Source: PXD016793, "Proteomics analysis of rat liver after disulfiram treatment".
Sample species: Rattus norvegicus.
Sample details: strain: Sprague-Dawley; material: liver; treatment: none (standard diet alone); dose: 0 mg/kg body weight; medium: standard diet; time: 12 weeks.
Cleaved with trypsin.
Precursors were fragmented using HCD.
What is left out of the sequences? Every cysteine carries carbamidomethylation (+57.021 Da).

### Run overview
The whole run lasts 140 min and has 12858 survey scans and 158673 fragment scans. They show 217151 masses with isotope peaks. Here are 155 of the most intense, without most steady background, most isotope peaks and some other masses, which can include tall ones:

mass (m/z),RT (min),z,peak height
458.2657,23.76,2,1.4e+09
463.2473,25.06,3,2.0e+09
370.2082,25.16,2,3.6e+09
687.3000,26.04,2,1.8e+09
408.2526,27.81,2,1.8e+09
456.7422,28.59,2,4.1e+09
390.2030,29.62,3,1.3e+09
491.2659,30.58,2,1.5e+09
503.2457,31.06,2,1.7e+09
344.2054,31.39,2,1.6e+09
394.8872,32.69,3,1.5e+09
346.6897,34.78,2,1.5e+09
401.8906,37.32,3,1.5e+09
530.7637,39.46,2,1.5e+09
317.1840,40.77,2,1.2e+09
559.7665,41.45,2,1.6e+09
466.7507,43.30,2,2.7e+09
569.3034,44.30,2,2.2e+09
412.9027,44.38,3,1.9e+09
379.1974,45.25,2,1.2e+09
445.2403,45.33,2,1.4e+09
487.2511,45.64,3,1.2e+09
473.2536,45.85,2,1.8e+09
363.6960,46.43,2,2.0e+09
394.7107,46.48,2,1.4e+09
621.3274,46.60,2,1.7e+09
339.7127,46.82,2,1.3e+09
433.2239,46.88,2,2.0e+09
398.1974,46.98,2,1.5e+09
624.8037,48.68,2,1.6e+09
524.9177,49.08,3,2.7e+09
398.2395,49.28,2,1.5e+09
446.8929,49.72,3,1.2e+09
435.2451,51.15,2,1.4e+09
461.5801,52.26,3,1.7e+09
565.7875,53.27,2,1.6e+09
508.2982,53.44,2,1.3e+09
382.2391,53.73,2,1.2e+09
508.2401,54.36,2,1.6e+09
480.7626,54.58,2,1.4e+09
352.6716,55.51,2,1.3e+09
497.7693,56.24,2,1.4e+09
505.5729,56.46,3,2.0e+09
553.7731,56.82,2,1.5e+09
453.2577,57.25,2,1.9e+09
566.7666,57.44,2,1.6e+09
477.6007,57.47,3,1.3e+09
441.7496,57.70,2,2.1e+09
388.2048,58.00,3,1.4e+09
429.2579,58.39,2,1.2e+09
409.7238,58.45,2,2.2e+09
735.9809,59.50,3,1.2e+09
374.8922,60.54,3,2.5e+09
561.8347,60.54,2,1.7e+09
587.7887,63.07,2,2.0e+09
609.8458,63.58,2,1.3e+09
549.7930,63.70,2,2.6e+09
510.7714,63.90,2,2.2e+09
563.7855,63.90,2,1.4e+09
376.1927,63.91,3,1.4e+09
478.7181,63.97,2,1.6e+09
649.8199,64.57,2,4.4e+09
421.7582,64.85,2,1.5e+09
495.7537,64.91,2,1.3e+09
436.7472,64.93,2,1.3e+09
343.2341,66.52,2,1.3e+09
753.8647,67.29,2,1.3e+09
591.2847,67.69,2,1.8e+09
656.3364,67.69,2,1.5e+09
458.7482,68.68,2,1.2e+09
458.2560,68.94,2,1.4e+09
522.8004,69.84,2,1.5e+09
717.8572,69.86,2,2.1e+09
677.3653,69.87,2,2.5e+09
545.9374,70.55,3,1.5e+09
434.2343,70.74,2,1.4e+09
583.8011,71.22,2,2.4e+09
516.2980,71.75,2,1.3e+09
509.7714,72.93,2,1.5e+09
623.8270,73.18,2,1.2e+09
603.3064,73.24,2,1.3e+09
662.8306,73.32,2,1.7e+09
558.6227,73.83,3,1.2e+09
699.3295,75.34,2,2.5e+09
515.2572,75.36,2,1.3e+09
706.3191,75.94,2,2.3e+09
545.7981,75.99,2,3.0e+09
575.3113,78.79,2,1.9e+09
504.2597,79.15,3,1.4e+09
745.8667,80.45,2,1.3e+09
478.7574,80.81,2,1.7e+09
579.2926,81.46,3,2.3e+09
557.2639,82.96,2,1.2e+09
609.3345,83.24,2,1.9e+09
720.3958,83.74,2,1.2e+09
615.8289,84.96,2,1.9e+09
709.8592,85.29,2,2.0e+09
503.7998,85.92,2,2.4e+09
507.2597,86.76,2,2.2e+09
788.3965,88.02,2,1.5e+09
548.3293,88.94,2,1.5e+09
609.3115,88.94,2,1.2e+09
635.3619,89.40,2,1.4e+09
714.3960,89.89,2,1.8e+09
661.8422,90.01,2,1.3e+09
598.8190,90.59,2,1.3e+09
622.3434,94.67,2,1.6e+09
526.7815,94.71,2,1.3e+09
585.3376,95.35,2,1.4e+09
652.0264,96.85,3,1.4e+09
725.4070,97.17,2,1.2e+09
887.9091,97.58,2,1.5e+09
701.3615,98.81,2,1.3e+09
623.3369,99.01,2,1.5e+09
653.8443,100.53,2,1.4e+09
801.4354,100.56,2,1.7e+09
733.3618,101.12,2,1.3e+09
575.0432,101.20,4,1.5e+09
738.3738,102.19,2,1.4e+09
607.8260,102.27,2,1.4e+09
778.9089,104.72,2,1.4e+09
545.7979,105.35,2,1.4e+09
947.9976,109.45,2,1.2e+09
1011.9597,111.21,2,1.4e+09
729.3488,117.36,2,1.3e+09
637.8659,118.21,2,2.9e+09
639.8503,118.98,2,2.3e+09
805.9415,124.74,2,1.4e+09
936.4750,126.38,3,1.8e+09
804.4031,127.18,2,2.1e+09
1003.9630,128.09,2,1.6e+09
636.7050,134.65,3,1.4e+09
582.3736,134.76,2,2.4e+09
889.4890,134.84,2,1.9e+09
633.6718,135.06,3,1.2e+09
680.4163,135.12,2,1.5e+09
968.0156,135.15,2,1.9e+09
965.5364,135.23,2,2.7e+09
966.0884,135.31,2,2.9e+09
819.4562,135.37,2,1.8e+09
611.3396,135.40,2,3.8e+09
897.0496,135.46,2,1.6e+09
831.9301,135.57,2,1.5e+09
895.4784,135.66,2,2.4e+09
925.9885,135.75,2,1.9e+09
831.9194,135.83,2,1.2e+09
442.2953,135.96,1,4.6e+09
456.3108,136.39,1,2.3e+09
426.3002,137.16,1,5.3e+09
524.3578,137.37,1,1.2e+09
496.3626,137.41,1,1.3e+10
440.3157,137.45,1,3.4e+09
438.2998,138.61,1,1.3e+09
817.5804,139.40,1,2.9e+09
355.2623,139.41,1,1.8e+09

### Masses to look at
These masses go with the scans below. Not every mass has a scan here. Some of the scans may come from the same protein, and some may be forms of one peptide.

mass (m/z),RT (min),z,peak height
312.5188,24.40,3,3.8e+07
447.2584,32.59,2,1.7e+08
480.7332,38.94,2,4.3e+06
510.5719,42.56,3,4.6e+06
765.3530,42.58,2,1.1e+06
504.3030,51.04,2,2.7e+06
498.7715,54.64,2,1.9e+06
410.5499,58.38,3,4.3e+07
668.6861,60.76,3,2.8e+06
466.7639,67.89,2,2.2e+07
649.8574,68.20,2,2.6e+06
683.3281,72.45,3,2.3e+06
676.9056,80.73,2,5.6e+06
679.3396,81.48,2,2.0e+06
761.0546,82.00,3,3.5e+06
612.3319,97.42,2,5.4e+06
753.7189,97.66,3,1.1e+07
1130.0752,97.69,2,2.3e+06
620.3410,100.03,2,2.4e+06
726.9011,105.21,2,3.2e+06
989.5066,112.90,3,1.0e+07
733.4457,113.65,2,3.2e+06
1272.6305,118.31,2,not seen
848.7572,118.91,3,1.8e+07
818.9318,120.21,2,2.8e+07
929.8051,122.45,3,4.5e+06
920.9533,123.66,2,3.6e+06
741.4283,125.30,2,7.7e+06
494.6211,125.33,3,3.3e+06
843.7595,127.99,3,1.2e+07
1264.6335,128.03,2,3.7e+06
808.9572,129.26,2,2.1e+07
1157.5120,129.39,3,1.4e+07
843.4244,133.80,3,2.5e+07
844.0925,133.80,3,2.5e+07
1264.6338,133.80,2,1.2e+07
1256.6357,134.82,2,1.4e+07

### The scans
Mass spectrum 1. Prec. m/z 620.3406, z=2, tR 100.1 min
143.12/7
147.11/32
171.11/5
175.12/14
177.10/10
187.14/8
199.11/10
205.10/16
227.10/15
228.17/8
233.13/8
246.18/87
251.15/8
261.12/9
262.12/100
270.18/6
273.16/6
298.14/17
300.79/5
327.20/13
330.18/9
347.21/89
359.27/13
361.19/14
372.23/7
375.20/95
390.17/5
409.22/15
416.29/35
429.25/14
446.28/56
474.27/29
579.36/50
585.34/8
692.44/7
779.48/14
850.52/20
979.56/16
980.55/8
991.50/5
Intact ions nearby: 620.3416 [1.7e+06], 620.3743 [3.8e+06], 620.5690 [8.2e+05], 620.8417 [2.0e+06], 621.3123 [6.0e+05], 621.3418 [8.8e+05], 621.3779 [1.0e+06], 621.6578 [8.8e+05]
Peptide call: YPEASLPPLPR
Confidence: confident
Alternative assignments: none
From: HCLS1-binding protein 3 (RGD1311331_predicted, A6HAL7)
Peak annotations:
| m/z | ion |
|---|---|
| 175.12 | y1 |
| 233.13 | a2 |
| 261.12 | b2 |
| 390.17 | b3 |
| 579.36 | y5 |
| 692.44 | y6 |
| 779.48 | y7 |
| 850.52 | y8 |
| 979.56 | y9 |

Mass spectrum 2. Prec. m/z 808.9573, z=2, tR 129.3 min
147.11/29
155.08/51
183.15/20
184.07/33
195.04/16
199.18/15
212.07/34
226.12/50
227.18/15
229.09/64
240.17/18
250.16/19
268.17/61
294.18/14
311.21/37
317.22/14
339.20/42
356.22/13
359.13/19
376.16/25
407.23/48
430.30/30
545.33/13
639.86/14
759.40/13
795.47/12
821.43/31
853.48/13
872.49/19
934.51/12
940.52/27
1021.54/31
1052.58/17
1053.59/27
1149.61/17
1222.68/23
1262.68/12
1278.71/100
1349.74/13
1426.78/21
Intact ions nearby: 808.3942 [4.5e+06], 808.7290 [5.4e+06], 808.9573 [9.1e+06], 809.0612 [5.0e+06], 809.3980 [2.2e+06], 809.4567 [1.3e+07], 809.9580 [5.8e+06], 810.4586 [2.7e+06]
Peptide call: GPLAPQISGLYLPYK
Confidence: confident
Alternative assignments: none
From: 5'-nucleotidase (Nt5e, P21588)
Peak annotations:
| m/z | ion |
|---|---|
| 147.11 | y1 |
| 155.08 | b2 |
| 226.12 | int(PQ) |
| 240.17 | a3 |
| 250.16 | b3-H2O |
| 268.17 | b3 |
| 311.21 | a4 |
| 339.20 | b4 |
| 407.23 | y3 |
| 639.86 | y11++ |
| 853.48 | y7 |
| 940.52 | y8 |
| 1053.59 | y9 |
| 1278.71 | y11 |
| 1349.74 | y12 |
Likely co-fragmented peptide: NNFSDTGNFGFGIQEHIDLGIK (3+, m/z 808.40): b2 229.09, y3 317.22, b3 376.16, y4 430.30, y5 545.33, y7 795.47, y11 1222.68, y13 1426.78

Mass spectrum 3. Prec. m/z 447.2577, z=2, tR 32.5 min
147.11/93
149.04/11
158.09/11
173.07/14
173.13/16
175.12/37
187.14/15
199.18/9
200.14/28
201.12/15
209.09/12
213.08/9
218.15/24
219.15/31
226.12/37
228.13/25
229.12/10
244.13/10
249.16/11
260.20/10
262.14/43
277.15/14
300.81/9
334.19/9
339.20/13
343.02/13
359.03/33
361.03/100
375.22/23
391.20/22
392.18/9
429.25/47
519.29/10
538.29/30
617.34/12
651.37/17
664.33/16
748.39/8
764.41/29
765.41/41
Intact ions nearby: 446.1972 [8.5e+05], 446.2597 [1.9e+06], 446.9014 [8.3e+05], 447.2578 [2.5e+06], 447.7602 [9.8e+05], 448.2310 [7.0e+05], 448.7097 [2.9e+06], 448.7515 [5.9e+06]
Peptide call: KNIYIDK
Confidence: confident
Alternative assignments: none
From: Succinate--CoA ligase [ADP/GDP-forming] subunit alpha, mitochondrial (Suclg1, P13086)
Peak annotations:
| m/z | ion |
|---|---|
| 147.11 | y1 |
| 226.12 | b2-NH3 |
| 244.13 | y2-H2O |
| 262.14 | y2 |
| 339.20 | b3-NH3 |
| 375.22 | y3 |
| 391.20 | int(NIY) |
| 392.18 | int(YID) |
| 519.29 | b4 |
| 538.29 | y4 |
| 651.37 | y5 |
| 748.39 | y6-NH3 |
| 765.41 | y6 |

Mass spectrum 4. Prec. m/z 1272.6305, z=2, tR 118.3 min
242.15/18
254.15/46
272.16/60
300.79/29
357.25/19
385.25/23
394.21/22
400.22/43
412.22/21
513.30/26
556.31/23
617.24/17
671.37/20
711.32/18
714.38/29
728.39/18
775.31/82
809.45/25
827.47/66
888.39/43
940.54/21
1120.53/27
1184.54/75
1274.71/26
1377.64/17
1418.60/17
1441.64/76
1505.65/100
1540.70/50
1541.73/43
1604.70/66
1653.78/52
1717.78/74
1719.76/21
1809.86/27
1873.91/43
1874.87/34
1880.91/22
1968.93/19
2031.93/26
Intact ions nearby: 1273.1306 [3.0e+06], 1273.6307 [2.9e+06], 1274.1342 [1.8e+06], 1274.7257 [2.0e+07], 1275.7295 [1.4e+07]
Peptide call: ISALQSAGVIVSM(ox)SPAQLGTCM(ox)YK
Confidence: confident
Alternative assignments: none
From: Succinate--CoA ligase [ADP/GDP-forming] subunit alpha, mitochondrial (Suclg1, P13086)
Peak annotations:
| m/z | ion |
|---|---|
| 242.15 | int(LQ) |
| 254.15 | b3-H2O |
| 272.16 | b3 |
| 357.25 | a4 |
| 385.25 | b4 |
| 400.22 | int(SALQ) |
| 513.30 | b5 |
| 617.24 | y4 |
| 671.37 | b7 |
| 711.32 | y6-CH4SO |
| 728.39 | b8 |
| 775.31 | y6 |
| 809.45 | b9-H2O |
| 827.47 | b9 |
| 888.39 | y7 |
| 940.54 | b10 |
| 1184.54 | y10 |
| 1418.60 | y12 |
| 1441.64 | y13-CH4SO |
| 1505.65 | y13 |
| 1540.70 | y14-CH4SO |
| 1604.70 | y14 |
| 1653.78 | y15-CH4SO |
| 1717.78 | y15 |
| 2031.93 | y19 |

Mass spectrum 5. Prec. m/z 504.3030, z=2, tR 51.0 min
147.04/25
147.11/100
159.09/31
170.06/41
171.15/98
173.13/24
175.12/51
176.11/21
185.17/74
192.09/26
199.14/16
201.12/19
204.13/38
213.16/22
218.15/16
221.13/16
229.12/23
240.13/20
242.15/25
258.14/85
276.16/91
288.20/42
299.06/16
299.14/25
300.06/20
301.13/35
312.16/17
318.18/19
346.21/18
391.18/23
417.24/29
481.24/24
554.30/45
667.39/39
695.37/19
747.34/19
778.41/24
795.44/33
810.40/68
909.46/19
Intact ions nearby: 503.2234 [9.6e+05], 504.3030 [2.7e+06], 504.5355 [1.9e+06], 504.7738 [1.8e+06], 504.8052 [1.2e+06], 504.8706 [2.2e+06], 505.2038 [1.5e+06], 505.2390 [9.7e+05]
Peptide call: VLQLHAGAAK
Confidence: confident
Alternative assignments: none
From: Peroxisomal 2,4-dienoyl-CoA reductase [(3E)-enoyl-CoA-producing] (Decr2, Q9Z2M4)
Peak annotations:
| m/z | ion |
|---|---|
| 147.11 | y1 |
| 185.17 | a2 |
| 201.12 | y2-NH3 |
| 213.16 | b2 |
| 218.15 | y2 |
| 346.21 | y4 |
| 417.24 | y5 |
| 554.30 | y6 |
| 667.39 | y7 |
| 778.41 | y8-NH3 |
| 795.44 | y8 |

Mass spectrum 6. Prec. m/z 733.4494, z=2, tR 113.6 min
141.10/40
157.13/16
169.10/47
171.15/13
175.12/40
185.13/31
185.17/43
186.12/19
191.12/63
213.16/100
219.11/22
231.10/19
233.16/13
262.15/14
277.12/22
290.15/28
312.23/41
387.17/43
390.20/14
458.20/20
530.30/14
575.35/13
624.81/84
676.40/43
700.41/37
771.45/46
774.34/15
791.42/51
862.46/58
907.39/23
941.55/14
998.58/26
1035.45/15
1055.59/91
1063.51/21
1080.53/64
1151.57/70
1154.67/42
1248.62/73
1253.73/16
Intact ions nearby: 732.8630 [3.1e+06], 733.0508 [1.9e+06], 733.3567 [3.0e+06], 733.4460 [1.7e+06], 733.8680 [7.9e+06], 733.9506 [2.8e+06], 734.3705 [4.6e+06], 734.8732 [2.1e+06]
Peptide call: VLVVGGGIAGLGAVQR
Confidence: confident
Alternative assignments: none
From: Polyamine oxidase (Paox, A0A8I6AEP5)
Peak annotations:
| m/z | ion |
|---|---|
| 175.12 | y1 |
| 185.17 | a2 |
| 213.16 | b2 |
| 312.23 | b3 |
| 530.30 | y5 |
| 700.41 | y7 |
| 771.45 | y8 |
| 941.55 | y10 |
| 998.58 | y11 |
| 1055.59 | y12 |
| 1154.67 | y13 |
| 1253.73 | y14 |

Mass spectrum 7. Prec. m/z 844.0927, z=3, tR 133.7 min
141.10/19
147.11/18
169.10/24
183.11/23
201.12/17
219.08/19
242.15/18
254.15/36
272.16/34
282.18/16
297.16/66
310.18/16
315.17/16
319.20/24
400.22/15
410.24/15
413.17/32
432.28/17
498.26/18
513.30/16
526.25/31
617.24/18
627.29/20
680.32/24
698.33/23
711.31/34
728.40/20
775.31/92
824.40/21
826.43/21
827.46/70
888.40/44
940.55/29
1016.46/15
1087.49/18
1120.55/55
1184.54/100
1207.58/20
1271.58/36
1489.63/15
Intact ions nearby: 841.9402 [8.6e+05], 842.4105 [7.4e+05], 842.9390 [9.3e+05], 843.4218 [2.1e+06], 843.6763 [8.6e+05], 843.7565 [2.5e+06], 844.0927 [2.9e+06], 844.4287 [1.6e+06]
Peptide call: ISALQSAGVIVSMSPAQLGTCM(ox)YK selected as M+2
Confidence: confident
Alternative assignments: none
From: Succinate--CoA ligase [ADP/GDP-forming] subunit alpha, mitochondrial (Suclg1, P13086)
Peak annotations:
| m/z | ion |
|---|---|
| 141.10 | int(PA-CO) |
| 147.11 | y1 |
| 169.10 | int(PA) |
| 183.11 | b2-H2O |
| 201.12 | b2 |
| 219.08 | int(SM) |
| 242.15 | int(LQ) |
| 254.15 | b3-H2O |
| 272.16 | b3 |
| 297.16 | int(PAQ) |
| 310.18 | y2 |
| 315.17 | int(SAGV) |
| 400.22 | int(SALQ) |
| 410.24 | int(PAQL) |
| 513.30 | b5 |
| 617.24 | y4 |
| 627.29 | y11-H2O++ |
| 711.31 | y6-CH4SO |
| 728.40 | b8 |
| 775.31 | y6 |
| 824.40 | y7-CH4SO |
| 827.46 | b9 |
| 888.40 | y7 |
| 940.55 | b10 |
| 1016.46 | y8 |
| 1087.49 | y9 |
| 1120.55 | y21-NH3++ |
| 1184.54 | y10 |
| 1207.58 | y11-CH4SO |
| 1271.58 | y11 |

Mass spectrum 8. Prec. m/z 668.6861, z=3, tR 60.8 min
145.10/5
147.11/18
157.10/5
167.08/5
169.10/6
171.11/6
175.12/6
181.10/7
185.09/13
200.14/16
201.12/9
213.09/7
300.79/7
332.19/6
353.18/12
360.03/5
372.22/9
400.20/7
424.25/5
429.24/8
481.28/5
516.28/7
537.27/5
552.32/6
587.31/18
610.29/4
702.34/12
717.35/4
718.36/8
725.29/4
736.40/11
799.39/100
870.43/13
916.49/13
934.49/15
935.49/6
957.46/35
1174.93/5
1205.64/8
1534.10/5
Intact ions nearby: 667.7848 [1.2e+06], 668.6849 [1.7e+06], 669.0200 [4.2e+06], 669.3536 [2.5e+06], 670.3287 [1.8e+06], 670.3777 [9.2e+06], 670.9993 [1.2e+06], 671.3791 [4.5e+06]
Peptide call: AKPSPAPSPTISAPDASGPQK
Confidence: confident
Alternative assignments: none
From: Peroxisomal biogenesis factor 19 (Pex19, Q9QYU1)
Peak annotations:
| m/z | ion |
|---|---|
| 147.11 | y1 |
| 157.10 | int(PS-CO) |
| 167.08 | int(PS-H2O) |
| 169.10 | int(PA) |
| 185.09 | int(PS) |
| 200.14 | b2 |
| 201.12 | int(IS) |
| 213.09 | int(PD) |
| 353.18 | int(PSPA) |
| 372.22 | y3 |
| 400.20 | y8++ |
| 429.24 | y4 |
| 481.28 | b5 |
| 516.28 | y5 |
| 537.27 | int(PSPAPS) |
| 552.32 | b6 |
| 587.31 | y6 |
| 702.34 | y7 |
| 718.36 | y15-NH3++ |
| 736.40 | b8 |
| 799.39 | y8 |
| 870.43 | y9 |
| 916.49 | b10-H2O |
| 934.49 | b10 |
| 957.46 | y10 |
| 1205.64 | b13 |

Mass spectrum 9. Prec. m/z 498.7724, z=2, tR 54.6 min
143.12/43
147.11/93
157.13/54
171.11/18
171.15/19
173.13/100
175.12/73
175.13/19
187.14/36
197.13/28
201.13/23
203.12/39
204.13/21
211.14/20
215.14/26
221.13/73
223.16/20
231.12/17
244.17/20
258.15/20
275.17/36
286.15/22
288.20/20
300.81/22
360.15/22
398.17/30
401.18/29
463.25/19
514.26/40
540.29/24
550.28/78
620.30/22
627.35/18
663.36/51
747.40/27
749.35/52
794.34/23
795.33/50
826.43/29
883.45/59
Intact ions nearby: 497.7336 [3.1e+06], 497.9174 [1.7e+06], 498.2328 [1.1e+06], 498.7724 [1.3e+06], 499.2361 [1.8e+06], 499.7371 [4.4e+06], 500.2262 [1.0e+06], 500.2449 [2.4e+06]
Peptide call: LGYLSSTAGK
Confidence: confident
Alternative assignments: none
From: Cadherin-5 (Cdh5, F1M7E5)
Peak annotations:
| m/z | ion |
|---|---|
| 143.12 | a2 |
| 147.11 | y1 |
| 171.11 | b2 |
| 204.13 | y2 |
| 258.15 | y3-NH3 |
| 275.17 | y3 |
| 463.25 | y5 |
| 550.28 | y6 |
| 663.36 | y7 |
| 826.43 | y8 |
| 883.45 | y9 |

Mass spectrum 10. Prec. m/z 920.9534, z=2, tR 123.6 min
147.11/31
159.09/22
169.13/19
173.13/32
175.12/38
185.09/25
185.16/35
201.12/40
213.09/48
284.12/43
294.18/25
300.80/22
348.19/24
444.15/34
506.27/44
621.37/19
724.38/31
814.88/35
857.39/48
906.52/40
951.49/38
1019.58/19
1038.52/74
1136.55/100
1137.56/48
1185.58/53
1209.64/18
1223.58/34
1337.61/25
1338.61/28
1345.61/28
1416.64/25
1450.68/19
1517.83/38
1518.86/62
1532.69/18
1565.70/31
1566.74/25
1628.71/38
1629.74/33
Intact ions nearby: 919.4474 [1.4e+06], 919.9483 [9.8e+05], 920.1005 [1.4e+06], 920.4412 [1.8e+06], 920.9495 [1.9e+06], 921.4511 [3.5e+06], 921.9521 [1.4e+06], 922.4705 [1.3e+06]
Peptide call: LVPDACFSSQDLSVFR
Confidence: confident
Alternative assignments: none
From: Phosphoinositide-3-kinase adaptor protein 1 (Pik3ap1, F1M784)
Peak annotations:
| m/z | ion |
|---|---|
| 175.12 | y1 |
| 185.16 | a2 |
| 284.12 | int(PDA) |
| 444.15 | int(PDAC) |
| 621.37 | y5 |
| 814.88 | y14++ |
| 951.49 | y8 |
| 1038.52 | y9 |
| 1185.58 | y10 |
| 1345.61 | y11 |
| 1416.64 | y12 |
| 1628.71 | y14 |

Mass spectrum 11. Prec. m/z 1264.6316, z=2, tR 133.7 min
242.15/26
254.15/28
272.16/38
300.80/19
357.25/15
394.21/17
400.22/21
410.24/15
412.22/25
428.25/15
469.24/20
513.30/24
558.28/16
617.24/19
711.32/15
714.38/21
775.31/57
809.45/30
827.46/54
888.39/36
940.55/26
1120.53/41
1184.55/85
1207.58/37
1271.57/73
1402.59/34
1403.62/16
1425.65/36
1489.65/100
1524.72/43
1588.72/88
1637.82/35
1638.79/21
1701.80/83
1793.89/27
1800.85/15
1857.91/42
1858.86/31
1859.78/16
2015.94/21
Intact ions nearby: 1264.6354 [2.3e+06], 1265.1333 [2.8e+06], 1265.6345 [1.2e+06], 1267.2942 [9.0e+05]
Compared with scan 4, the neutral mass is about 16.00 Da lighter. Shared peaks include that scan's b3, b5, b9, b10, y4, y6, y7 and y10. Shifted by that mass: that scan's y13 to 1489.65, y14 to 1588.72, y15 to 1701.80, y19 to 2015.94.
Peptide call: ISALQSAGVIVSMSPAQLGTCM(ox)YK
Confidence: confident
Alternative assignments: none
From: Succinate--CoA ligase [ADP/GDP-forming] subunit alpha, mitochondrial (Suclg1, P13086)
Peak annotations:
| m/z | ion |
|---|---|
| 242.15 | int(LQ) |
| 254.15 | b3-H2O |
| 272.16 | b3 |
| 400.22 | int(SALQ) |
| 410.24 | int(PAQL) |
| 513.30 | b5 |
| 617.24 | y4 |
| 711.32 | y6-CH4SO |
| 775.31 | y6 |
| 809.45 | b9-H2O |
| 827.46 | b9 |
| 888.39 | y7 |
| 940.55 | b10 |
| 1120.53 | y21-NH3++ |
| 1184.55 | y10 |
| 1207.58 | y11-CH4SO |
| 1271.57 | y11 |
| 1425.65 | y13-CH4SO |
| 1489.65 | y13 |
| 1524.72 | y14-CH4SO |
| 1588.72 | y14 |
| 1701.80 | y15 |
| 1793.89 | y17-CH4SO |
| 1800.85 | y16 |
| 1857.91 | y17 |
| 2015.94 | y19 |

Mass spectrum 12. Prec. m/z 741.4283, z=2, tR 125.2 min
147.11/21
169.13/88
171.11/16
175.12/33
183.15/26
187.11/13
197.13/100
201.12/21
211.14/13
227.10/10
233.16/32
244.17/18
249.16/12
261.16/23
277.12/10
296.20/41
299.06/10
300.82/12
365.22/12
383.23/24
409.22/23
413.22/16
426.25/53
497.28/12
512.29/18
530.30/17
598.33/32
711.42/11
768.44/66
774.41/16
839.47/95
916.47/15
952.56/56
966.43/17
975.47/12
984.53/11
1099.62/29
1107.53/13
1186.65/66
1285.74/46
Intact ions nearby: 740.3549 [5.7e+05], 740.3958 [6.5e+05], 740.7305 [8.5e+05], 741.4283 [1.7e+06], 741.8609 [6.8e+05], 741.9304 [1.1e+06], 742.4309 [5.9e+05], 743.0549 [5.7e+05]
Peptide call: PVVSFIAGITAPPGR
Confidence: confident
Alternative assignments: none
From: Succinate--CoA ligase [ADP/GDP-forming] subunit alpha, mitochondrial (Suclg1, P13086)
Peak annotations:
| m/z | ion |
|---|---|
| 169.13 | a2 |
| 171.11 | int(GI) |
| 175.12 | y1 |
| 187.11 | int(VS) |
| 197.13 | b2 |
| 233.16 | int(FI-CO) |
| 261.16 | int(FI) |
| 296.20 | b3 |
| 365.22 | b4-H2O |
| 383.23 | b4 |
| 409.22 | y4-NH3 |
| 426.25 | y4 |
| 497.28 | y5 |
| 512.29 | b5-H2O |
| 530.30 | b5 |
| 598.33 | y6 |
| 711.42 | y7 |
| 768.44 | y8 |
| 839.47 | y9 |
| 952.56 | y10 |
| 1099.62 | y11 |
| 1186.65 | y12 |
| 1285.74 | y13 |

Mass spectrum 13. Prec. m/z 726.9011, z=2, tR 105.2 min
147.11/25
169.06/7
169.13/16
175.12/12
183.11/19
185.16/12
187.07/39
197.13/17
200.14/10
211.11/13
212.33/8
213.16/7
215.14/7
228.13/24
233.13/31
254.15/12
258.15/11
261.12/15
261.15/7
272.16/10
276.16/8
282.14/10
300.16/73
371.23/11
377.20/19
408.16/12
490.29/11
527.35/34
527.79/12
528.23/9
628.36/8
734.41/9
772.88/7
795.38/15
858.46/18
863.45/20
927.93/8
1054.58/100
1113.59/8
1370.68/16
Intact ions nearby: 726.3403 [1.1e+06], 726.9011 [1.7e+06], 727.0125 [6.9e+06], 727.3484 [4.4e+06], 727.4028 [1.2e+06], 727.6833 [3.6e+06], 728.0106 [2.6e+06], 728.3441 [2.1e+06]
Peptide call: EGLVPVSEDPVAIK
Confidence: fairly confident
Alternative assignments: none
From: Ubiquitin carboxyl-terminal hydrolase 10 (Usp10, Q3KR59)
Peak annotations:
| m/z | ion |
|---|---|
| 147.11 | y1 |
| 169.06 | b2-H2O |
| 169.13 | int(VP-CO) |
| 185.16 | int(LV-CO) |
| 187.07 | b2 |
| 197.13 | int(VP) |
| 213.16 | int(LV) |
| 272.16 | a3 |
| 282.14 | b3-H2O |
| 300.16 | b3 |
| 527.35 | y5 |
| 527.79 | y10++ |
| 528.23 | int(PVSED) |
| 858.46 | y8 |
| 1054.58 | y10 |
Likely co-fragmented peptide: INPYM(ox)SSPCHIEMILTEK (3+, m/z 727.01): b2 228.13, y2 276.16, y3 377.20, y4 490.29, y6 734.41, y7 863.45, y11 1370.68

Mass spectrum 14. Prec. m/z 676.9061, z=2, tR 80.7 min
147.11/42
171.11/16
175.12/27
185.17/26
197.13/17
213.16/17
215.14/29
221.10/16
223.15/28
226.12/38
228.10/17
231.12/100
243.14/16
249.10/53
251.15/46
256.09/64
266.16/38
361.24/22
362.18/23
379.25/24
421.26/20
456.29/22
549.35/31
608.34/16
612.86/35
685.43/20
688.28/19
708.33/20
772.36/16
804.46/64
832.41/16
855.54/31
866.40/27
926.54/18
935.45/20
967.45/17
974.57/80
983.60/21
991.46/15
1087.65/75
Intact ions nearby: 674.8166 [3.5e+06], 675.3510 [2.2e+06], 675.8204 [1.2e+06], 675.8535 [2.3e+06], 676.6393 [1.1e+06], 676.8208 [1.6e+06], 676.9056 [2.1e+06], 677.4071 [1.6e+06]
Peptide call: KHLGLPVFNTVK
Confidence: confident
Alternative assignments: none
From: Succinate--CoA ligase [ADP/GDP-forming] subunit alpha, mitochondrial (Suclg1, P13086)
Peak annotations:
| m/z | ion |
|---|---|
| 147.11 | y1 |
| 266.16 | b2 |
| 361.24 | b3-H2O |
| 379.25 | b3 |
| 421.26 | int(HLGL) |
| 549.35 | b5 |
| 608.34 | y5 |
| 612.86 | y11++ |
| 804.46 | y7 |
| 974.57 | y9 |
| 1087.65 | y10 |
Likely co-fragmented peptide: DKDDDVPQFTSAGENFNK (3+, m/z 676.30): b6 688.28, y6 708.33, y8 866.40, y9 967.45

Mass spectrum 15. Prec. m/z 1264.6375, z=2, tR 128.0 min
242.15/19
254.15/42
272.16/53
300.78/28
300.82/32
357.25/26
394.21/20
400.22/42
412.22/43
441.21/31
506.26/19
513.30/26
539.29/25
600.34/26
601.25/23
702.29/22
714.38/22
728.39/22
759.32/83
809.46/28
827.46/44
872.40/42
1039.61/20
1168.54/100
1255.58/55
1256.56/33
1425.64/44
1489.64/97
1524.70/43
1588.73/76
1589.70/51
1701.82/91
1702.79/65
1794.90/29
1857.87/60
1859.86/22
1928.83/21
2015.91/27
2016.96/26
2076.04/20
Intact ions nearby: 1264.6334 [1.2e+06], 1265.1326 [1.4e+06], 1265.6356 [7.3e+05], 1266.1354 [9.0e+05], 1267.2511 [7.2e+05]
The same precursor as scan 11, but 6 min earlier. A modification may sit on another residue here, which would move the fragments between the two sites. Shared peaks include that scan's b3, b5, b9, y13, y14 and y15.
Peptide call: ISALQSAGVIVSM(ox)SPAQLGTCMYK
Confidence: confident
Alternative assignments: none
From: Succinate--CoA ligase [ADP/GDP-forming] subunit alpha, mitochondrial (Suclg1, P13086)
Peak annotations:
| m/z | ion |
|---|---|
| 242.15 | int(LQ) |
| 254.15 | b3-H2O |
| 272.16 | b3 |
| 400.22 | int(SALQ) |
| 441.21 | y3 |
| 513.30 | b5 |
| 600.34 | b6 |
| 601.25 | y4 |
| 702.29 | y5 |
| 728.39 | b8 |
| 759.32 | y6 |
| 809.46 | b9-H2O |
| 827.46 | b9 |
| 872.40 | y7 |
| 1039.61 | b11 |
| 1168.54 | y10 |
| 1255.58 | y11 |
| 1425.64 | y13-CH4SO |
| 1489.64 | y13 |
| 1588.73 | y14 |
| 1701.82 | y15 |
| 1857.87 | y17 |

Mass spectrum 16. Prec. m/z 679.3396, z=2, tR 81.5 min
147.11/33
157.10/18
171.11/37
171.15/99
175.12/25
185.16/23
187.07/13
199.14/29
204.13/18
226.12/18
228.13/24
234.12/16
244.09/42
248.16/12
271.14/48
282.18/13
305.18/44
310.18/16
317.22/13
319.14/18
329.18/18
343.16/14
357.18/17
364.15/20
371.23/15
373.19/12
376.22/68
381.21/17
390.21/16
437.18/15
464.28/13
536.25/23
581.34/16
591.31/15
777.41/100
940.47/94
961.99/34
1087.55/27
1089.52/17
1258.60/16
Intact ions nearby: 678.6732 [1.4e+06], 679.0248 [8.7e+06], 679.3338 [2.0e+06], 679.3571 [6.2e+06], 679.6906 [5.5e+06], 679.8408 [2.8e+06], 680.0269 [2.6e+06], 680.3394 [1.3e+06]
Peptide call: VGNFYVSSESIR
Confidence: confident
Alternative assignments: none
From: Phosphoinositide-3-kinase adaptor protein 1 (Pik3ap1, F1M784)
Peak annotations:
| m/z | ion |
|---|---|
| 157.10 | b2 |
| 175.12 | y1 |
| 271.14 | b3 |
| 319.14 | int(GNF) |
| 591.31 | y5 |
| 777.41 | y7 |
| 940.47 | y8 |
| 1087.55 | y9 |
| 1258.60 | y11 |

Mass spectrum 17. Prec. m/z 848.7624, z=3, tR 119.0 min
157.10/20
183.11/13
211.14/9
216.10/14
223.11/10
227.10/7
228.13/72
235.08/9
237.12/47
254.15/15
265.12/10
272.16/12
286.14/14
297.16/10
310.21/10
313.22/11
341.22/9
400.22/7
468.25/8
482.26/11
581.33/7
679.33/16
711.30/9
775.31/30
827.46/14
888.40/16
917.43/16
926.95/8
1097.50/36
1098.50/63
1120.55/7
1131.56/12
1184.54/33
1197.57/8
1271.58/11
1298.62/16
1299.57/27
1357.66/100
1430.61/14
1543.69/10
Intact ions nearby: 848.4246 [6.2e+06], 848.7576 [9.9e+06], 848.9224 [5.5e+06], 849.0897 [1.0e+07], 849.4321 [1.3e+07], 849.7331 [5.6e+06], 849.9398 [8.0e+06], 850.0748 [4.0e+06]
The same neutral mass as scan 4, in a different charge state. The peaks in common include scan 4's b3, b9, y6, y7 and y10.
Peptide call: ISALQSAGVIVSM(ox)SPAQLGTCM(ox)YK
Confidence: fairly confident
Alternative assignments: none
From: Succinate--CoA ligase [ADP/GDP-forming] subunit alpha, mitochondrial (Suclg1, P13086)
Peak annotations:
| m/z | ion |
|---|---|
| 183.11 | b2-H2O |
| 254.15 | b3-H2O |
| 272.16 | b3 |
| 775.31 | y6 |
| 827.46 | b9 |
| 888.40 | y7 |
| 1120.55 | y10-CH4SO |
| 1184.54 | y10 |
| 1271.58 | y11 |

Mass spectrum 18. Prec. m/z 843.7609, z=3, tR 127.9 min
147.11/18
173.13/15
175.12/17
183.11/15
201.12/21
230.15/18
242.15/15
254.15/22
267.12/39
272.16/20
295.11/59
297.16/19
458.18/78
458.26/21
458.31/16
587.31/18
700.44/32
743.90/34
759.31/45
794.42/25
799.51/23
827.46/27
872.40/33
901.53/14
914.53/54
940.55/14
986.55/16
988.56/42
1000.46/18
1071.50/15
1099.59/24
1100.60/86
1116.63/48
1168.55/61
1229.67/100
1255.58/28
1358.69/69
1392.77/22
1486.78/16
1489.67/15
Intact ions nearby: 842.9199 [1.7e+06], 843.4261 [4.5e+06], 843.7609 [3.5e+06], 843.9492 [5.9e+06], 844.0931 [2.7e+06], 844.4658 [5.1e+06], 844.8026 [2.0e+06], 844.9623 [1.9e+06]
Peptide call: ISALQSAGVIVSM(ox)SPAQLGTCMYK selected as M+1
Confidence: confident
Alternative assignments: none
From: Succinate--CoA ligase [ADP/GDP-forming] subunit alpha, mitochondrial (Suclg1, P13086)
Peak annotations:
| m/z | ion |
|---|---|
| 147.11 | y1 |
| 173.13 | a2 |
| 183.11 | b2-H2O |
| 201.12 | b2 |
| 254.15 | b3-H2O |
| 272.16 | b3 |
| 297.16 | int(PAQ) |
| 759.31 | y6 |
| 827.46 | b9 |
| 872.40 | y7 |
| 940.55 | b10 |
| 1000.46 | y8 |
| 1071.50 | y9 |
| 1168.55 | y10 |
| 1255.58 | y11 |
| 1489.67 | y13 |

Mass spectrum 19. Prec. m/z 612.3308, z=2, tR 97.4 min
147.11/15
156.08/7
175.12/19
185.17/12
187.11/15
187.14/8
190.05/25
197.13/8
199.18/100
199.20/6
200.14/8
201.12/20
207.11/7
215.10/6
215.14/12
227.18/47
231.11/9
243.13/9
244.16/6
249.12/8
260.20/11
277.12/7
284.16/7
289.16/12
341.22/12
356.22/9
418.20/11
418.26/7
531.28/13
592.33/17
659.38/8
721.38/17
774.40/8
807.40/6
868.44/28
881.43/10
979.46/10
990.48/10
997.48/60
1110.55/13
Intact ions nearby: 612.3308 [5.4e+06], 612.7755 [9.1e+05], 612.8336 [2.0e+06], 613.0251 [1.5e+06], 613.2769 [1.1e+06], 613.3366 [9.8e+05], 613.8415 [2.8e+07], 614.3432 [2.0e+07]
Peptide call: LLEFESSSAKL
Confidence: confident
Alternative assignments: none
From: Peroxisomal 2,4-dienoyl-CoA reductase [(3E)-enoyl-CoA-producing] (Decr2, Q9Z2M4)
Peak annotations:
| m/z | ion |
|---|---|
| 199.18 | a2 |
| 200.14 | int(AK) |
| 215.14 | int(LE-CO) |
| 227.18 | b2 |
| 243.13 | int(LE) |
| 249.12 | int(EF-CO) |
| 260.20 | y2 |
| 277.12 | int(EF) |
| 356.22 | b3 |
| 418.26 | y4 |
| 592.33 | y6 |
| 721.38 | y7 |
| 868.44 | y8 |
| 979.46 | y9-H2O |
| 997.48 | y9 |

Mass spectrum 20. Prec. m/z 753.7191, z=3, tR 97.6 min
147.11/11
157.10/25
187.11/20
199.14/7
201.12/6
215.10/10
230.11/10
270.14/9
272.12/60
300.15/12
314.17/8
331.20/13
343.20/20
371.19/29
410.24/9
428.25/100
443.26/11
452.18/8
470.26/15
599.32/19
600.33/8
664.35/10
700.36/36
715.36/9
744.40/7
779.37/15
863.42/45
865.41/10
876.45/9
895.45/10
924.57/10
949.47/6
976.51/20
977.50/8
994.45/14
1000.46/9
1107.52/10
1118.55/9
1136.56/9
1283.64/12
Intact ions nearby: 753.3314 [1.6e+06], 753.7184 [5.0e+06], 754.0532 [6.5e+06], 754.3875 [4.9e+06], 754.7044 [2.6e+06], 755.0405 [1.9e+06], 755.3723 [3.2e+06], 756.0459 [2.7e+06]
Peptide call: GVDVVVGGHTNTFLYTGNPPSK
Confidence: confident
Alternative assignments: none
From: 5'-nucleotidase (Nt5e, P21588)
Peak annotations:
| m/z | ion |
|---|---|
| 147.11 | y1 |
| 157.10 | b2 |
| 187.11 | int(VD-CO) |
| 199.14 | int(VV) |
| 215.10 | int(VD) |
| 272.12 | b3 |
| 314.17 | y3-NH3 |
| 331.20 | y3 |
| 343.20 | a4 |
| 371.19 | b4 |
| 410.24 | y4-H2O |
| 428.25 | y4 |
| 470.26 | b5 |
| 599.32 | y6 |
| 700.36 | y7 |
| 863.42 | y8 |
| 895.45 | y17++ |
| 976.51 | y9 |
| 1118.55 | b12-H2O |
| 1136.56 | b12 |
| 1283.64 | b13 |

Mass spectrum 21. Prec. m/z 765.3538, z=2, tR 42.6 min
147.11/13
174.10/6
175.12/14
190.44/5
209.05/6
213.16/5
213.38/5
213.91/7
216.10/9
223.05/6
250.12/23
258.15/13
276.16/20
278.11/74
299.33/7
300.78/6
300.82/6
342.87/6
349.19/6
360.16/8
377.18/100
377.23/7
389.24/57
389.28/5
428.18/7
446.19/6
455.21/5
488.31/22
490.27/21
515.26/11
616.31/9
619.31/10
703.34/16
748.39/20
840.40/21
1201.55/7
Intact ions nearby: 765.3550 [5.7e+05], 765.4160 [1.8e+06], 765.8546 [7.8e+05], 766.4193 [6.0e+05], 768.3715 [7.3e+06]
Peptide call: SQTEMLHSTPAGDR
Confidence: confident
Alternative assignments: none
From: Transmembrane protein 41B (Tmem41b, Q5FVN2)
Peak annotations:
| m/z | ion |
|---|---|
| 175.12 | y1 |
| 216.10 | b2 |
| 428.18 | b4-H2O |
| 446.19 | b4 |
| 515.26 | y5 |
| 616.31 | y6 |
| 703.34 | y7 |
| 840.40 | y8 |

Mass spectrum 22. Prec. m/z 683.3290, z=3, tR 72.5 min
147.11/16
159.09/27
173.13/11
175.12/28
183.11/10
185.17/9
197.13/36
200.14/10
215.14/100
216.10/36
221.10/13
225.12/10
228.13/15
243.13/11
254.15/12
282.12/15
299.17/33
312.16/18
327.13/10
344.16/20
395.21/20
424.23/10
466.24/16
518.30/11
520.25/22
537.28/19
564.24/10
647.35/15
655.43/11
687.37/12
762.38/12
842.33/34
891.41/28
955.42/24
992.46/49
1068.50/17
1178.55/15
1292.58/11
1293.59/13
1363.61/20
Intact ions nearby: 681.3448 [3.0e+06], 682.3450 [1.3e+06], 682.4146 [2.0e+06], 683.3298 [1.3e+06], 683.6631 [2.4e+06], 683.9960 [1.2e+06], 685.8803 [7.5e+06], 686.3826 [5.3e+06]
Peptide call: EISQQVANWTEDENTKR
Confidence: confident
Alternative assignments: none
From: Polyamine oxidase (Paox, A0A8I6AEP5)
Peak annotations:
| m/z | ion |
|---|---|
| 159.09 | immonium W |
| 175.12 | y1 |
| 200.14 | int(QV-CO) |
| 215.14 | a2 |
| 216.10 | int(SQ) |
| 225.12 | b2-H2O |
| 228.13 | int(QV) |
| 243.13 | b2 |
| 299.17 | int(QVA) |
| 312.16 | b3-H2O |
| 344.16 | int(SQQ) |
| 518.30 | y4 |
| 647.35 | y5 |
| 762.38 | y6 |
| 891.41 | y7 |
| 992.46 | y8 |
| 1178.55 | y9 |
| 1292.58 | y10 |
| 1293.59 | y10 13C |
| 1363.61 | y11 |

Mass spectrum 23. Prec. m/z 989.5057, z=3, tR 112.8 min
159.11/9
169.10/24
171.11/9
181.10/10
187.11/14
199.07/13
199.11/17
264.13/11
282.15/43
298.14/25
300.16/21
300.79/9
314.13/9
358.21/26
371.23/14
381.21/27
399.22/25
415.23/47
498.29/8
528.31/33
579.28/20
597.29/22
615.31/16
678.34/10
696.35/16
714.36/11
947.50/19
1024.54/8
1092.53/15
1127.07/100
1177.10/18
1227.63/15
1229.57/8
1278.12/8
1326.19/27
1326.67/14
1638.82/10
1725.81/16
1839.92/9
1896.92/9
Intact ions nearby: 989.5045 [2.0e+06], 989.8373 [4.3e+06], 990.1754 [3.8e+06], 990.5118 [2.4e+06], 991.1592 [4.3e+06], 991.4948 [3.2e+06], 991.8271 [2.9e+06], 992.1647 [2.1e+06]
Peptide call: unidentified

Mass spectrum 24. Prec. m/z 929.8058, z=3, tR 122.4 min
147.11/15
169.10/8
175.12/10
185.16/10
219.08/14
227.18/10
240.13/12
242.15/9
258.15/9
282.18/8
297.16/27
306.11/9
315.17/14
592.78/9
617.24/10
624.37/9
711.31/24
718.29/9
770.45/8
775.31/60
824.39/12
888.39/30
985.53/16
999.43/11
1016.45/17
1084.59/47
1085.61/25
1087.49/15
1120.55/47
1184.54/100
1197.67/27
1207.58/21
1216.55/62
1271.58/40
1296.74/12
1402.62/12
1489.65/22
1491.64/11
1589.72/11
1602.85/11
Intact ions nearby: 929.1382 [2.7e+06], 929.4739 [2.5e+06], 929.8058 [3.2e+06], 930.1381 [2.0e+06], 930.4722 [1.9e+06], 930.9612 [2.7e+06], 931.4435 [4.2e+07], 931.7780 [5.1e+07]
Peptide call: EKISALQSAGVIVSMSPAQLGTCM(ox)YK selected as M+2
Confidence: confident
Alternative assignments: none
From: Succinate--CoA ligase [ADP/GDP-forming] subunit alpha, mitochondrial (Suclg1, P13086)
Peak annotations:
| m/z | ion |
|---|---|
| 147.11 | y1 |
| 169.10 | int(PA) |
| 219.08 | int(SM) |
| 240.13 | b2-H2O |
| 242.15 | int(LQ) |
| 258.15 | b2 |
| 297.16 | int(PAQ) |
| 306.11 | int(SMS) |
| 315.17 | int(SAGV) |
| 592.78 | y10++ |
| 617.24 | y4 |
| 624.37 | b6-H2O |
| 711.31 | y6-CH4SO |
| 718.29 | y5 |
| 775.31 | y6 |
| 824.39 | y7-CH4SO |
| 888.39 | y7 |
| 985.53 | b10 |
| 999.43 | y8-NH3 |
| 1016.45 | y8 |
| 1084.59 | b11 |
| 1087.49 | y9 |
| 1120.55 | y21-NH3++ |
| 1184.54 | y10 |
| 1197.67 | b12 |
| 1207.58 | y11-CH4SO |
| 1271.58 | y11 |
| 1296.74 | b13 |
| 1402.62 | y12 |
| 1489.65 | y13 |

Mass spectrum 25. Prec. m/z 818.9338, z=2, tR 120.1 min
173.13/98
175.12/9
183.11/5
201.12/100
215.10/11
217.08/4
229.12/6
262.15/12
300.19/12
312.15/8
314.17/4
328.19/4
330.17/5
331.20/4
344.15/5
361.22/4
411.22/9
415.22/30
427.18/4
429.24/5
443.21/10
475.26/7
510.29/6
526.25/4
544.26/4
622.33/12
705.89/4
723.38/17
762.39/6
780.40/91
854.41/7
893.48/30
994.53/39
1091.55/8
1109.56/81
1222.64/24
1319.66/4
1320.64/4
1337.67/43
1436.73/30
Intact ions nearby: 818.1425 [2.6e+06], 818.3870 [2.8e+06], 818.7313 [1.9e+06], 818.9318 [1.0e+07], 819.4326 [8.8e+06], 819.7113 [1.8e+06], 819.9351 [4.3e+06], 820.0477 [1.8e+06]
Peptide call: TVVDIDTLGTFNVSR
Confidence: confident
Alternative assignments: none
From: Peroxisomal 2,4-dienoyl-CoA reductase [(3E)-enoyl-CoA-producing] (Decr2, Q9Z2M4)
Peak annotations:
| m/z | ion |
|---|---|
| 173.13 | a2 |
| 175.12 | y1 |
| 183.11 | b2-H2O |
| 201.12 | b2 |
| 215.10 | int(VD) |
| 217.08 | int(DT) |
| 229.12 | int(DI) |
| 262.15 | y2 |
| 300.19 | b3 |
| 312.15 | int(IDT-H2O) |
| 314.17 | int(VVD) |
| 328.19 | int(VDI) |
| 330.17 | int(IDT) |
| 344.15 | int(DID) |
| 361.22 | y3 |
| 415.22 | b4 |
| 443.21 | int(VDID) |
| 475.26 | y4 |
| 510.29 | b5-H2O |
| 622.33 | y5 |
| 723.38 | y6 |
| 762.39 | y7-H2O |
| 780.40 | y7 |
| 893.48 | y8 |
| 994.53 | y9 |
| 1091.55 | y10-H2O |
| 1109.56 | y10 |
| 1222.64 | y11 |
| 1319.66 | y12-H2O |
| 1320.64 | y12-NH3 |
| 1337.67 | y12 |
| 1436.73 | y13 |

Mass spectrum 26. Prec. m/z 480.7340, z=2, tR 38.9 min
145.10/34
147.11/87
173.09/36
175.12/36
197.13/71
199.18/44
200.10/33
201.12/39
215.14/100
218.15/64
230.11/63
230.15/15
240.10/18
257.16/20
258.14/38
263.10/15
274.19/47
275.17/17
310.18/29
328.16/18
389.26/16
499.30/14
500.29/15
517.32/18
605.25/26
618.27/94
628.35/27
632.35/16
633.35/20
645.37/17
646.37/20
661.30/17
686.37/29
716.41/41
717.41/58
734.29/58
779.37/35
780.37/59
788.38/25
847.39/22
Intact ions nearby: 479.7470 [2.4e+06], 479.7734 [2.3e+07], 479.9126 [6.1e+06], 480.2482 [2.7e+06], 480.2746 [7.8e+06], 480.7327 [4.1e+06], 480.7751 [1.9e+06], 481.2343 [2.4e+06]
Peptide call: TAGLPEGCR
Confidence: fairly confident
Alternative assignments: none
From: Ubiquitin carboxyl-terminal hydrolase 10 (Usp10, Q3KR59)
Peak annotations:
| m/z | ion |
|---|---|
| 145.10 | a2 |
| 173.09 | b2 |
| 175.12 | y1 |
| 230.11 | b3 |
| 618.27 | y5 |
| 788.38 | y7 |

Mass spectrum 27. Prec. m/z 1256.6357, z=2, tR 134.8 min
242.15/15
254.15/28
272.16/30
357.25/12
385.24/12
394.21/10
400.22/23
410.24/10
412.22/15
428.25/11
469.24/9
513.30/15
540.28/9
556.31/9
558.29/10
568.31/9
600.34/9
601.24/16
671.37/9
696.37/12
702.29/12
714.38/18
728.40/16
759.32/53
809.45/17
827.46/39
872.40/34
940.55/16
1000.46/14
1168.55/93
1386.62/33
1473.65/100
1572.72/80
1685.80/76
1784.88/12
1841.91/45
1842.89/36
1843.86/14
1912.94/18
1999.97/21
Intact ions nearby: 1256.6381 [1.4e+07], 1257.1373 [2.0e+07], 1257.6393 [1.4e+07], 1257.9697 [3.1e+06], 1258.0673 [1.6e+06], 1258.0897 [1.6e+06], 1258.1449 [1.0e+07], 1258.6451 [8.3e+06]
Compared with scan 11, the neutral mass is about 15.99 Da lighter. Shared peaks include scan 11's b3, b5, b9 and b10. Shifted by that mass: that scan's y4 to 601.24, y6 to 759.32, y7 to 872.40, y10 to 1168.55, y13 to 1473.65.
Peptide call: ISALQSAGVIVSMSPAQLGTCMYK
Confidence: confident
Alternative assignments: none
From: Succinate--CoA ligase [ADP/GDP-forming] subunit alpha, mitochondrial (Suclg1, P13086)
Peak annotations:
| m/z | ion |
|---|---|
| 242.15 | int(LQ) |
| 254.15 | b3-H2O |
| 272.16 | b3 |
| 357.25 | a4 |
| 385.24 | b4 |
| 400.22 | int(SALQ) |
| 410.24 | int(PAQL) |
| 513.30 | b5 |
| 568.31 | int(PAQLGT) |
| 600.34 | b6 |
| 601.24 | y4 |
| 671.37 | b7 |
| 702.29 | y5 |
| 728.40 | b8 |
| 759.32 | y6 |
| 809.45 | b9-H2O |
| 827.46 | b9 |
| 872.40 | y7 |
| 940.55 | b10 |
| 1000.46 | y8 |
| 1168.55 | y10 |
| 1386.62 | y12 |
| 1473.65 | y13 |
| 1572.72 | y14 |
| 1685.80 | y15 |
| 1784.88 | y16 |
| 1841.91 | y17 |
| 1912.94 | y18 |
| 1999.97 | y19 |

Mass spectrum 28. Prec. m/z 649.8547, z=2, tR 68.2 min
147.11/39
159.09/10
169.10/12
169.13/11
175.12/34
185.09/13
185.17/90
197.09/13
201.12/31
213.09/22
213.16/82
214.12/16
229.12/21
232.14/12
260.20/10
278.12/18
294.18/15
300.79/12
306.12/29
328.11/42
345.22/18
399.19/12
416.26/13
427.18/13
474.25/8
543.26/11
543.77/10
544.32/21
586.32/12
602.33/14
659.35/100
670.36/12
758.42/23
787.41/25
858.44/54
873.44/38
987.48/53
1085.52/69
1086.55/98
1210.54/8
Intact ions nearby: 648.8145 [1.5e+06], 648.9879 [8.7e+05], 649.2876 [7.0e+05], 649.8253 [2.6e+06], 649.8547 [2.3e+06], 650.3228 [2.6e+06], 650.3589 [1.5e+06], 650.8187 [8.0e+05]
Peptide call: IVVEAQDAQGLR
Confidence: confident
Alternative assignments: none
From: Cadherin-5 (Cdh5, F1M7E5)
Peak annotations:
| m/z | ion |
|---|---|
| 175.12 | y1 |
| 185.17 | a2 |
| 201.12 | int(VE-CO) |
| 213.16 | b2 |
| 229.12 | int(VE) |
| 345.22 | y3 |
| 544.32 | y5 |
| 659.35 | y6 |
| 787.41 | y7 |
| 858.44 | y8 |
| 987.48 | y9 |
| 1086.55 | y10 |
Likely co-fragmented peptide: VNPDDVGGEALGR (2+, m/z 649.82): b2 214.12, y2 232.14, y4 416.26, y6 602.33, y8 758.42, y9 873.44, y11 1085.52

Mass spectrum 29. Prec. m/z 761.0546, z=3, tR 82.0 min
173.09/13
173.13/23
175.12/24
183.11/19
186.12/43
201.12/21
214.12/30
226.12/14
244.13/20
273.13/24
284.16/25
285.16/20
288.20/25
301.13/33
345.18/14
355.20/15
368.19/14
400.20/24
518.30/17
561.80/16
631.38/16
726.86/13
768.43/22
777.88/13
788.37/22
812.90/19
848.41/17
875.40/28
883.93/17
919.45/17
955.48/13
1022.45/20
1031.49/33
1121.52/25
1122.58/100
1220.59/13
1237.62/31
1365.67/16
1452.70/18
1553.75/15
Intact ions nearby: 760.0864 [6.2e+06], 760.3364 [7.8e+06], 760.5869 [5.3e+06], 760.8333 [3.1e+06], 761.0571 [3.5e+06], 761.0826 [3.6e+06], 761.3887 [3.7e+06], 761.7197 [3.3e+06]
Peptide call: VTTAAAAAATSQDPEQHLTELR
Confidence: confident
Alternative assignments: none
From: COP9 signalosome subunit 7A (Cops7a, G3V8Z9)
Peak annotations:
| m/z | ion |
|---|---|
| 173.09 | int(TA) |
| 173.13 | a2 |
| 175.12 | y1 |
| 183.11 | b2-H2O |
| 201.12 | b2 |
| 214.12 | int(AAA) |
| 226.12 | int(TAA-H2O) |
| 244.13 | int(TAA) |
| 284.16 | b3-H2O |
| 285.16 | int(AAAA) |
| 288.20 | y2 |
| 345.18 | int(TTAA) |
| 355.20 | b4-H2O |
| 518.30 | y4 |
| 561.80 | y9++ |
| 631.38 | y5 |
| 726.86 | y12++ |
| 768.43 | y6 |
| 812.90 | y14++ |
| 848.41 | y15++ |
| 883.93 | y16++ |
| 919.45 | y17++ |
| 1122.58 | y9 |
| 1220.59 | y10-NH3 |
| 1237.62 | y10 |
| 1365.67 | y11 |
| 1452.70 | y12 |
| 1553.75 | y13 |

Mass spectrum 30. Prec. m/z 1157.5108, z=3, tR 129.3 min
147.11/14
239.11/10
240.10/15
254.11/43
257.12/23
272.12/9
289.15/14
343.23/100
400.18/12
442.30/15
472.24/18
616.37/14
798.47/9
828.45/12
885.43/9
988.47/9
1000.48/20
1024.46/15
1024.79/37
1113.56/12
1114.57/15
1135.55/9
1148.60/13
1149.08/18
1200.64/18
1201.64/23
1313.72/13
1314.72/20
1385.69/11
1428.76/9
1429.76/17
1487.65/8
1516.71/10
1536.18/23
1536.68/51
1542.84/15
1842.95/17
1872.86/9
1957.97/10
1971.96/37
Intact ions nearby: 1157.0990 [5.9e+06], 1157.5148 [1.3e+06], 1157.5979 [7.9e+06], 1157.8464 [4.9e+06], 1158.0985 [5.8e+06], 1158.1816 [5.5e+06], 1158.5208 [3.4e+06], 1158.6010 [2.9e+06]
Peptide call: (ac)-TQQPPDVEEDDCLSEYHHLFCPDLLQDK
Confidence: fairly confident
Alternative assignments: none
From: Peroxisomal 2,4-dienoyl-CoA reductase [(3E)-enoyl-CoA-producing] (Decr2, Q9Z2M4)
Peak annotations:
| m/z | ion |
|---|---|
| 147.11 | y1 |
| 254.11 | b2-H2O |
| 272.12 | b2 |
| 400.18 | b3 |
| 616.37 | y5 |
| 828.45 | y7 |
| 988.47 | y8 |
| 1024.46 | y25+++ |
| 1024.79 | y25+++ 13C |
| 1135.55 | y9 |
| 1385.69 | y11 |
| 1487.65 | y24++ |
| 1536.18 | y25++ |
| 1536.68 | y25++ 13C |
Likely co-fragmented peptide: DKLDGNELDLSLSDLNEVPVK (2+, m/z 1157.10): y3 343.23, y4 442.30, b4 472.24, y7 798.47, b8 885.43, y11 1200.64, y13 1428.76

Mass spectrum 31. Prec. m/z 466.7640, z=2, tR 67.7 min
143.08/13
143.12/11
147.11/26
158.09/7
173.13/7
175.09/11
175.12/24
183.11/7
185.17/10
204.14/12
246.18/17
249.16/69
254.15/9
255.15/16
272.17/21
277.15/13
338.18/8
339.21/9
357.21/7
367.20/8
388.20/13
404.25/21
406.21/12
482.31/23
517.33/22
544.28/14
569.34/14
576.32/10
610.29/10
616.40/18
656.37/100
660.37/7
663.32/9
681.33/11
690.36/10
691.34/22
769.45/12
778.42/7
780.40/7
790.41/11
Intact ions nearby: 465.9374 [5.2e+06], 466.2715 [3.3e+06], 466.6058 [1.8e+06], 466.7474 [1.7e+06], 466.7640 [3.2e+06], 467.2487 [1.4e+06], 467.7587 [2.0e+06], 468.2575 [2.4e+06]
Peptide call: YLSSPIPR
Confidence: fairly confident
Alternative assignments: none
From: Peroxisomal 2,4-dienoyl-CoA reductase [(3E)-enoyl-CoA-producing] (Decr2, Q9Z2M4)
Peak annotations:
| m/z | ion |
|---|---|
| 158.09 | y1-NH3 |
| 175.12 | y1 |
| 249.16 | a2 |
| 255.15 | y2-NH3 |
| 272.17 | y2 |
| 277.15 | b2 |
| 482.31 | y4 |
| 569.34 | y5 |
| 656.37 | y6 |
| 769.45 | y7 |
Likely co-fragmented peptide: LSHANSAVVLSAVK (3+, m/z 465.94): y1 147.11, y2 246.18, b3 338.18, y4 404.25, y5 517.33, b6 610.29, y6 616.40, b7 681.33, b8 780.40

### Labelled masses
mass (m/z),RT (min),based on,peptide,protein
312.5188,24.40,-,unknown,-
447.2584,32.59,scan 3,KNIYIDK,Suclg1
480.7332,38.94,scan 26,TAGLPEGCR,Usp10
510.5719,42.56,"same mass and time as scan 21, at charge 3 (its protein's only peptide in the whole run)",SQTEMLHSTPAGDR,Tmem41b (rests on one peptide)
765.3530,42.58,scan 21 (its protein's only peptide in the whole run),SQTEMLHSTPAGDR,Tmem41b (rests on one peptide)
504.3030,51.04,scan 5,VLQLHAGAAK,Decr2
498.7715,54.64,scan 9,LGYLSSTAGK,Cdh5
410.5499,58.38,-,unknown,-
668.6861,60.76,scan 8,AKPSPAPSPTISAPDASGPQK,Pex19
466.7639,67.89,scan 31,YLSSPIPR,Decr2
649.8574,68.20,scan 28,IVVEAQDAQGLR,Cdh5
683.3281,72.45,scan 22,EISQQVANWTEDENTKR,Paox
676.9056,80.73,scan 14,KHLGLPVFNTVK,Suclg1
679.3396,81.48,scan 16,VGNFYVSSESIR,Pik3ap1
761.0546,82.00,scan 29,VTTAAAAAATSQDPEQHLTELR,Cops7a
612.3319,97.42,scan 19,LLEFESSSAKL,Decr2
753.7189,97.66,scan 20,GVDVVVGGHTNTFLYTGNPPSK,Nt5e
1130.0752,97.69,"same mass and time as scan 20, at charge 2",GVDVVVGGHTNTFLYTGNPPSK,Nt5e
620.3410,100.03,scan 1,YPEASLPPLPR,HCLS1-binding protein 3 (A6HAL7)
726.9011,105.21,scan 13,EGLVPVSEDPVAIK,Usp10
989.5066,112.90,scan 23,unknown,-
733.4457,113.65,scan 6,VLVVGGGIAGLGAVQR,Paox
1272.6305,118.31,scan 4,ISALQSAGVIVSM(ox)SPAQLGTCM(ox)YK,Suclg1
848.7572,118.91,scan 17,ISALQSAGVIVSM(ox)SPAQLGTCM(ox)YK,Suclg1
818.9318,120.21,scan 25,TVVDIDTLGTFNVSR,Decr2
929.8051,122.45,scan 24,EKISALQSAGVIVSMSPAQLGTCM(ox)YK selected as M+2,Suclg1
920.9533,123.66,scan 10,LVPDACFSSQDLSVFR,Pik3ap1
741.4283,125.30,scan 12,PVVSFIAGITAPPGR,Suclg1
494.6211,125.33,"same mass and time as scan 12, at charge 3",PVVSFIAGITAPPGR,Suclg1
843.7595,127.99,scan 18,ISALQSAGVIVSM(ox)SPAQLGTCMYK selected as M+1,Suclg1
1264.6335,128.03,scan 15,ISALQSAGVIVSM(ox)SPAQLGTCMYK,Suclg1
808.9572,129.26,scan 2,GPLAPQISGLYLPYK,Nt5e
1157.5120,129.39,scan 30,(ac)-TQQPPDVEEDDCLSEYHHLFCPDLLQDK,Decr2
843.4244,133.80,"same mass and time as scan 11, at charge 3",ISALQSAGVIVSMSPAQLGTCM(ox)YK,Suclg1
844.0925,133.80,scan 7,ISALQSAGVIVSMSPAQLGTCM(ox)YK selected as M+2,Suclg1
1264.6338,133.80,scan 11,ISALQSAGVIVSMSPAQLGTCM(ox)YK,Suclg1
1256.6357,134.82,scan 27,ISALQSAGVIVSMSPAQLGTCMYK,Suclg1

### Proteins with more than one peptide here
- Scans 2 and 20: 2 peptides of 5'-nucleotidase (Nt5e, P21588). These scans cover residues 150-164 and 237-258 of its 576 residues.
- Scans 3, 4, 7, 11, 12, 14, 15, 17, 18, 24 and 27: 5 peptides of Succinate--CoA ligase [ADP/GDP-forming] subunit alpha, mitochondrial (Suclg1, P13086). These scans cover residues 48-54, 94-105, 281-295 and 313-338 of its 346 residues.
- Scans 5, 19, 25, 30 and 31: 5 peptides of Peroxisomal 2,4-dienoyl-CoA reductase [(3E)-enoyl-CoA-producing] (Decr2, Q9Z2M4). These scans cover residues 2-29, 132-146, 173-182, 231-238 and 282-292 of its 292 residues.
- Scans 6 and 22: 2 peptides of Polyamine oxidase (Paox, A0A8I6AEP5). These scans cover residues 69-84 and 215-231 of its 564 residues.
- Scans 9 and 28: 2 peptides of Cadherin-5 (Cdh5, F1M7E5). These scans cover residues 215-226 and 336-345 of its 777 residues.
- Scans 10 and 16: 2 peptides of Phosphoinositide-3-kinase adaptor protein 1 (Pik3ap1, F1M784). These scans cover residues 47-62 and 566-577 of its 812 residues.
- Scans 13 and 26: 2 peptides of Ubiquitin carboxyl-terminal hydrolase 10 (Usp10, Q3KR59). These scans cover residues 236-244 and 378-391 of its 794 residues.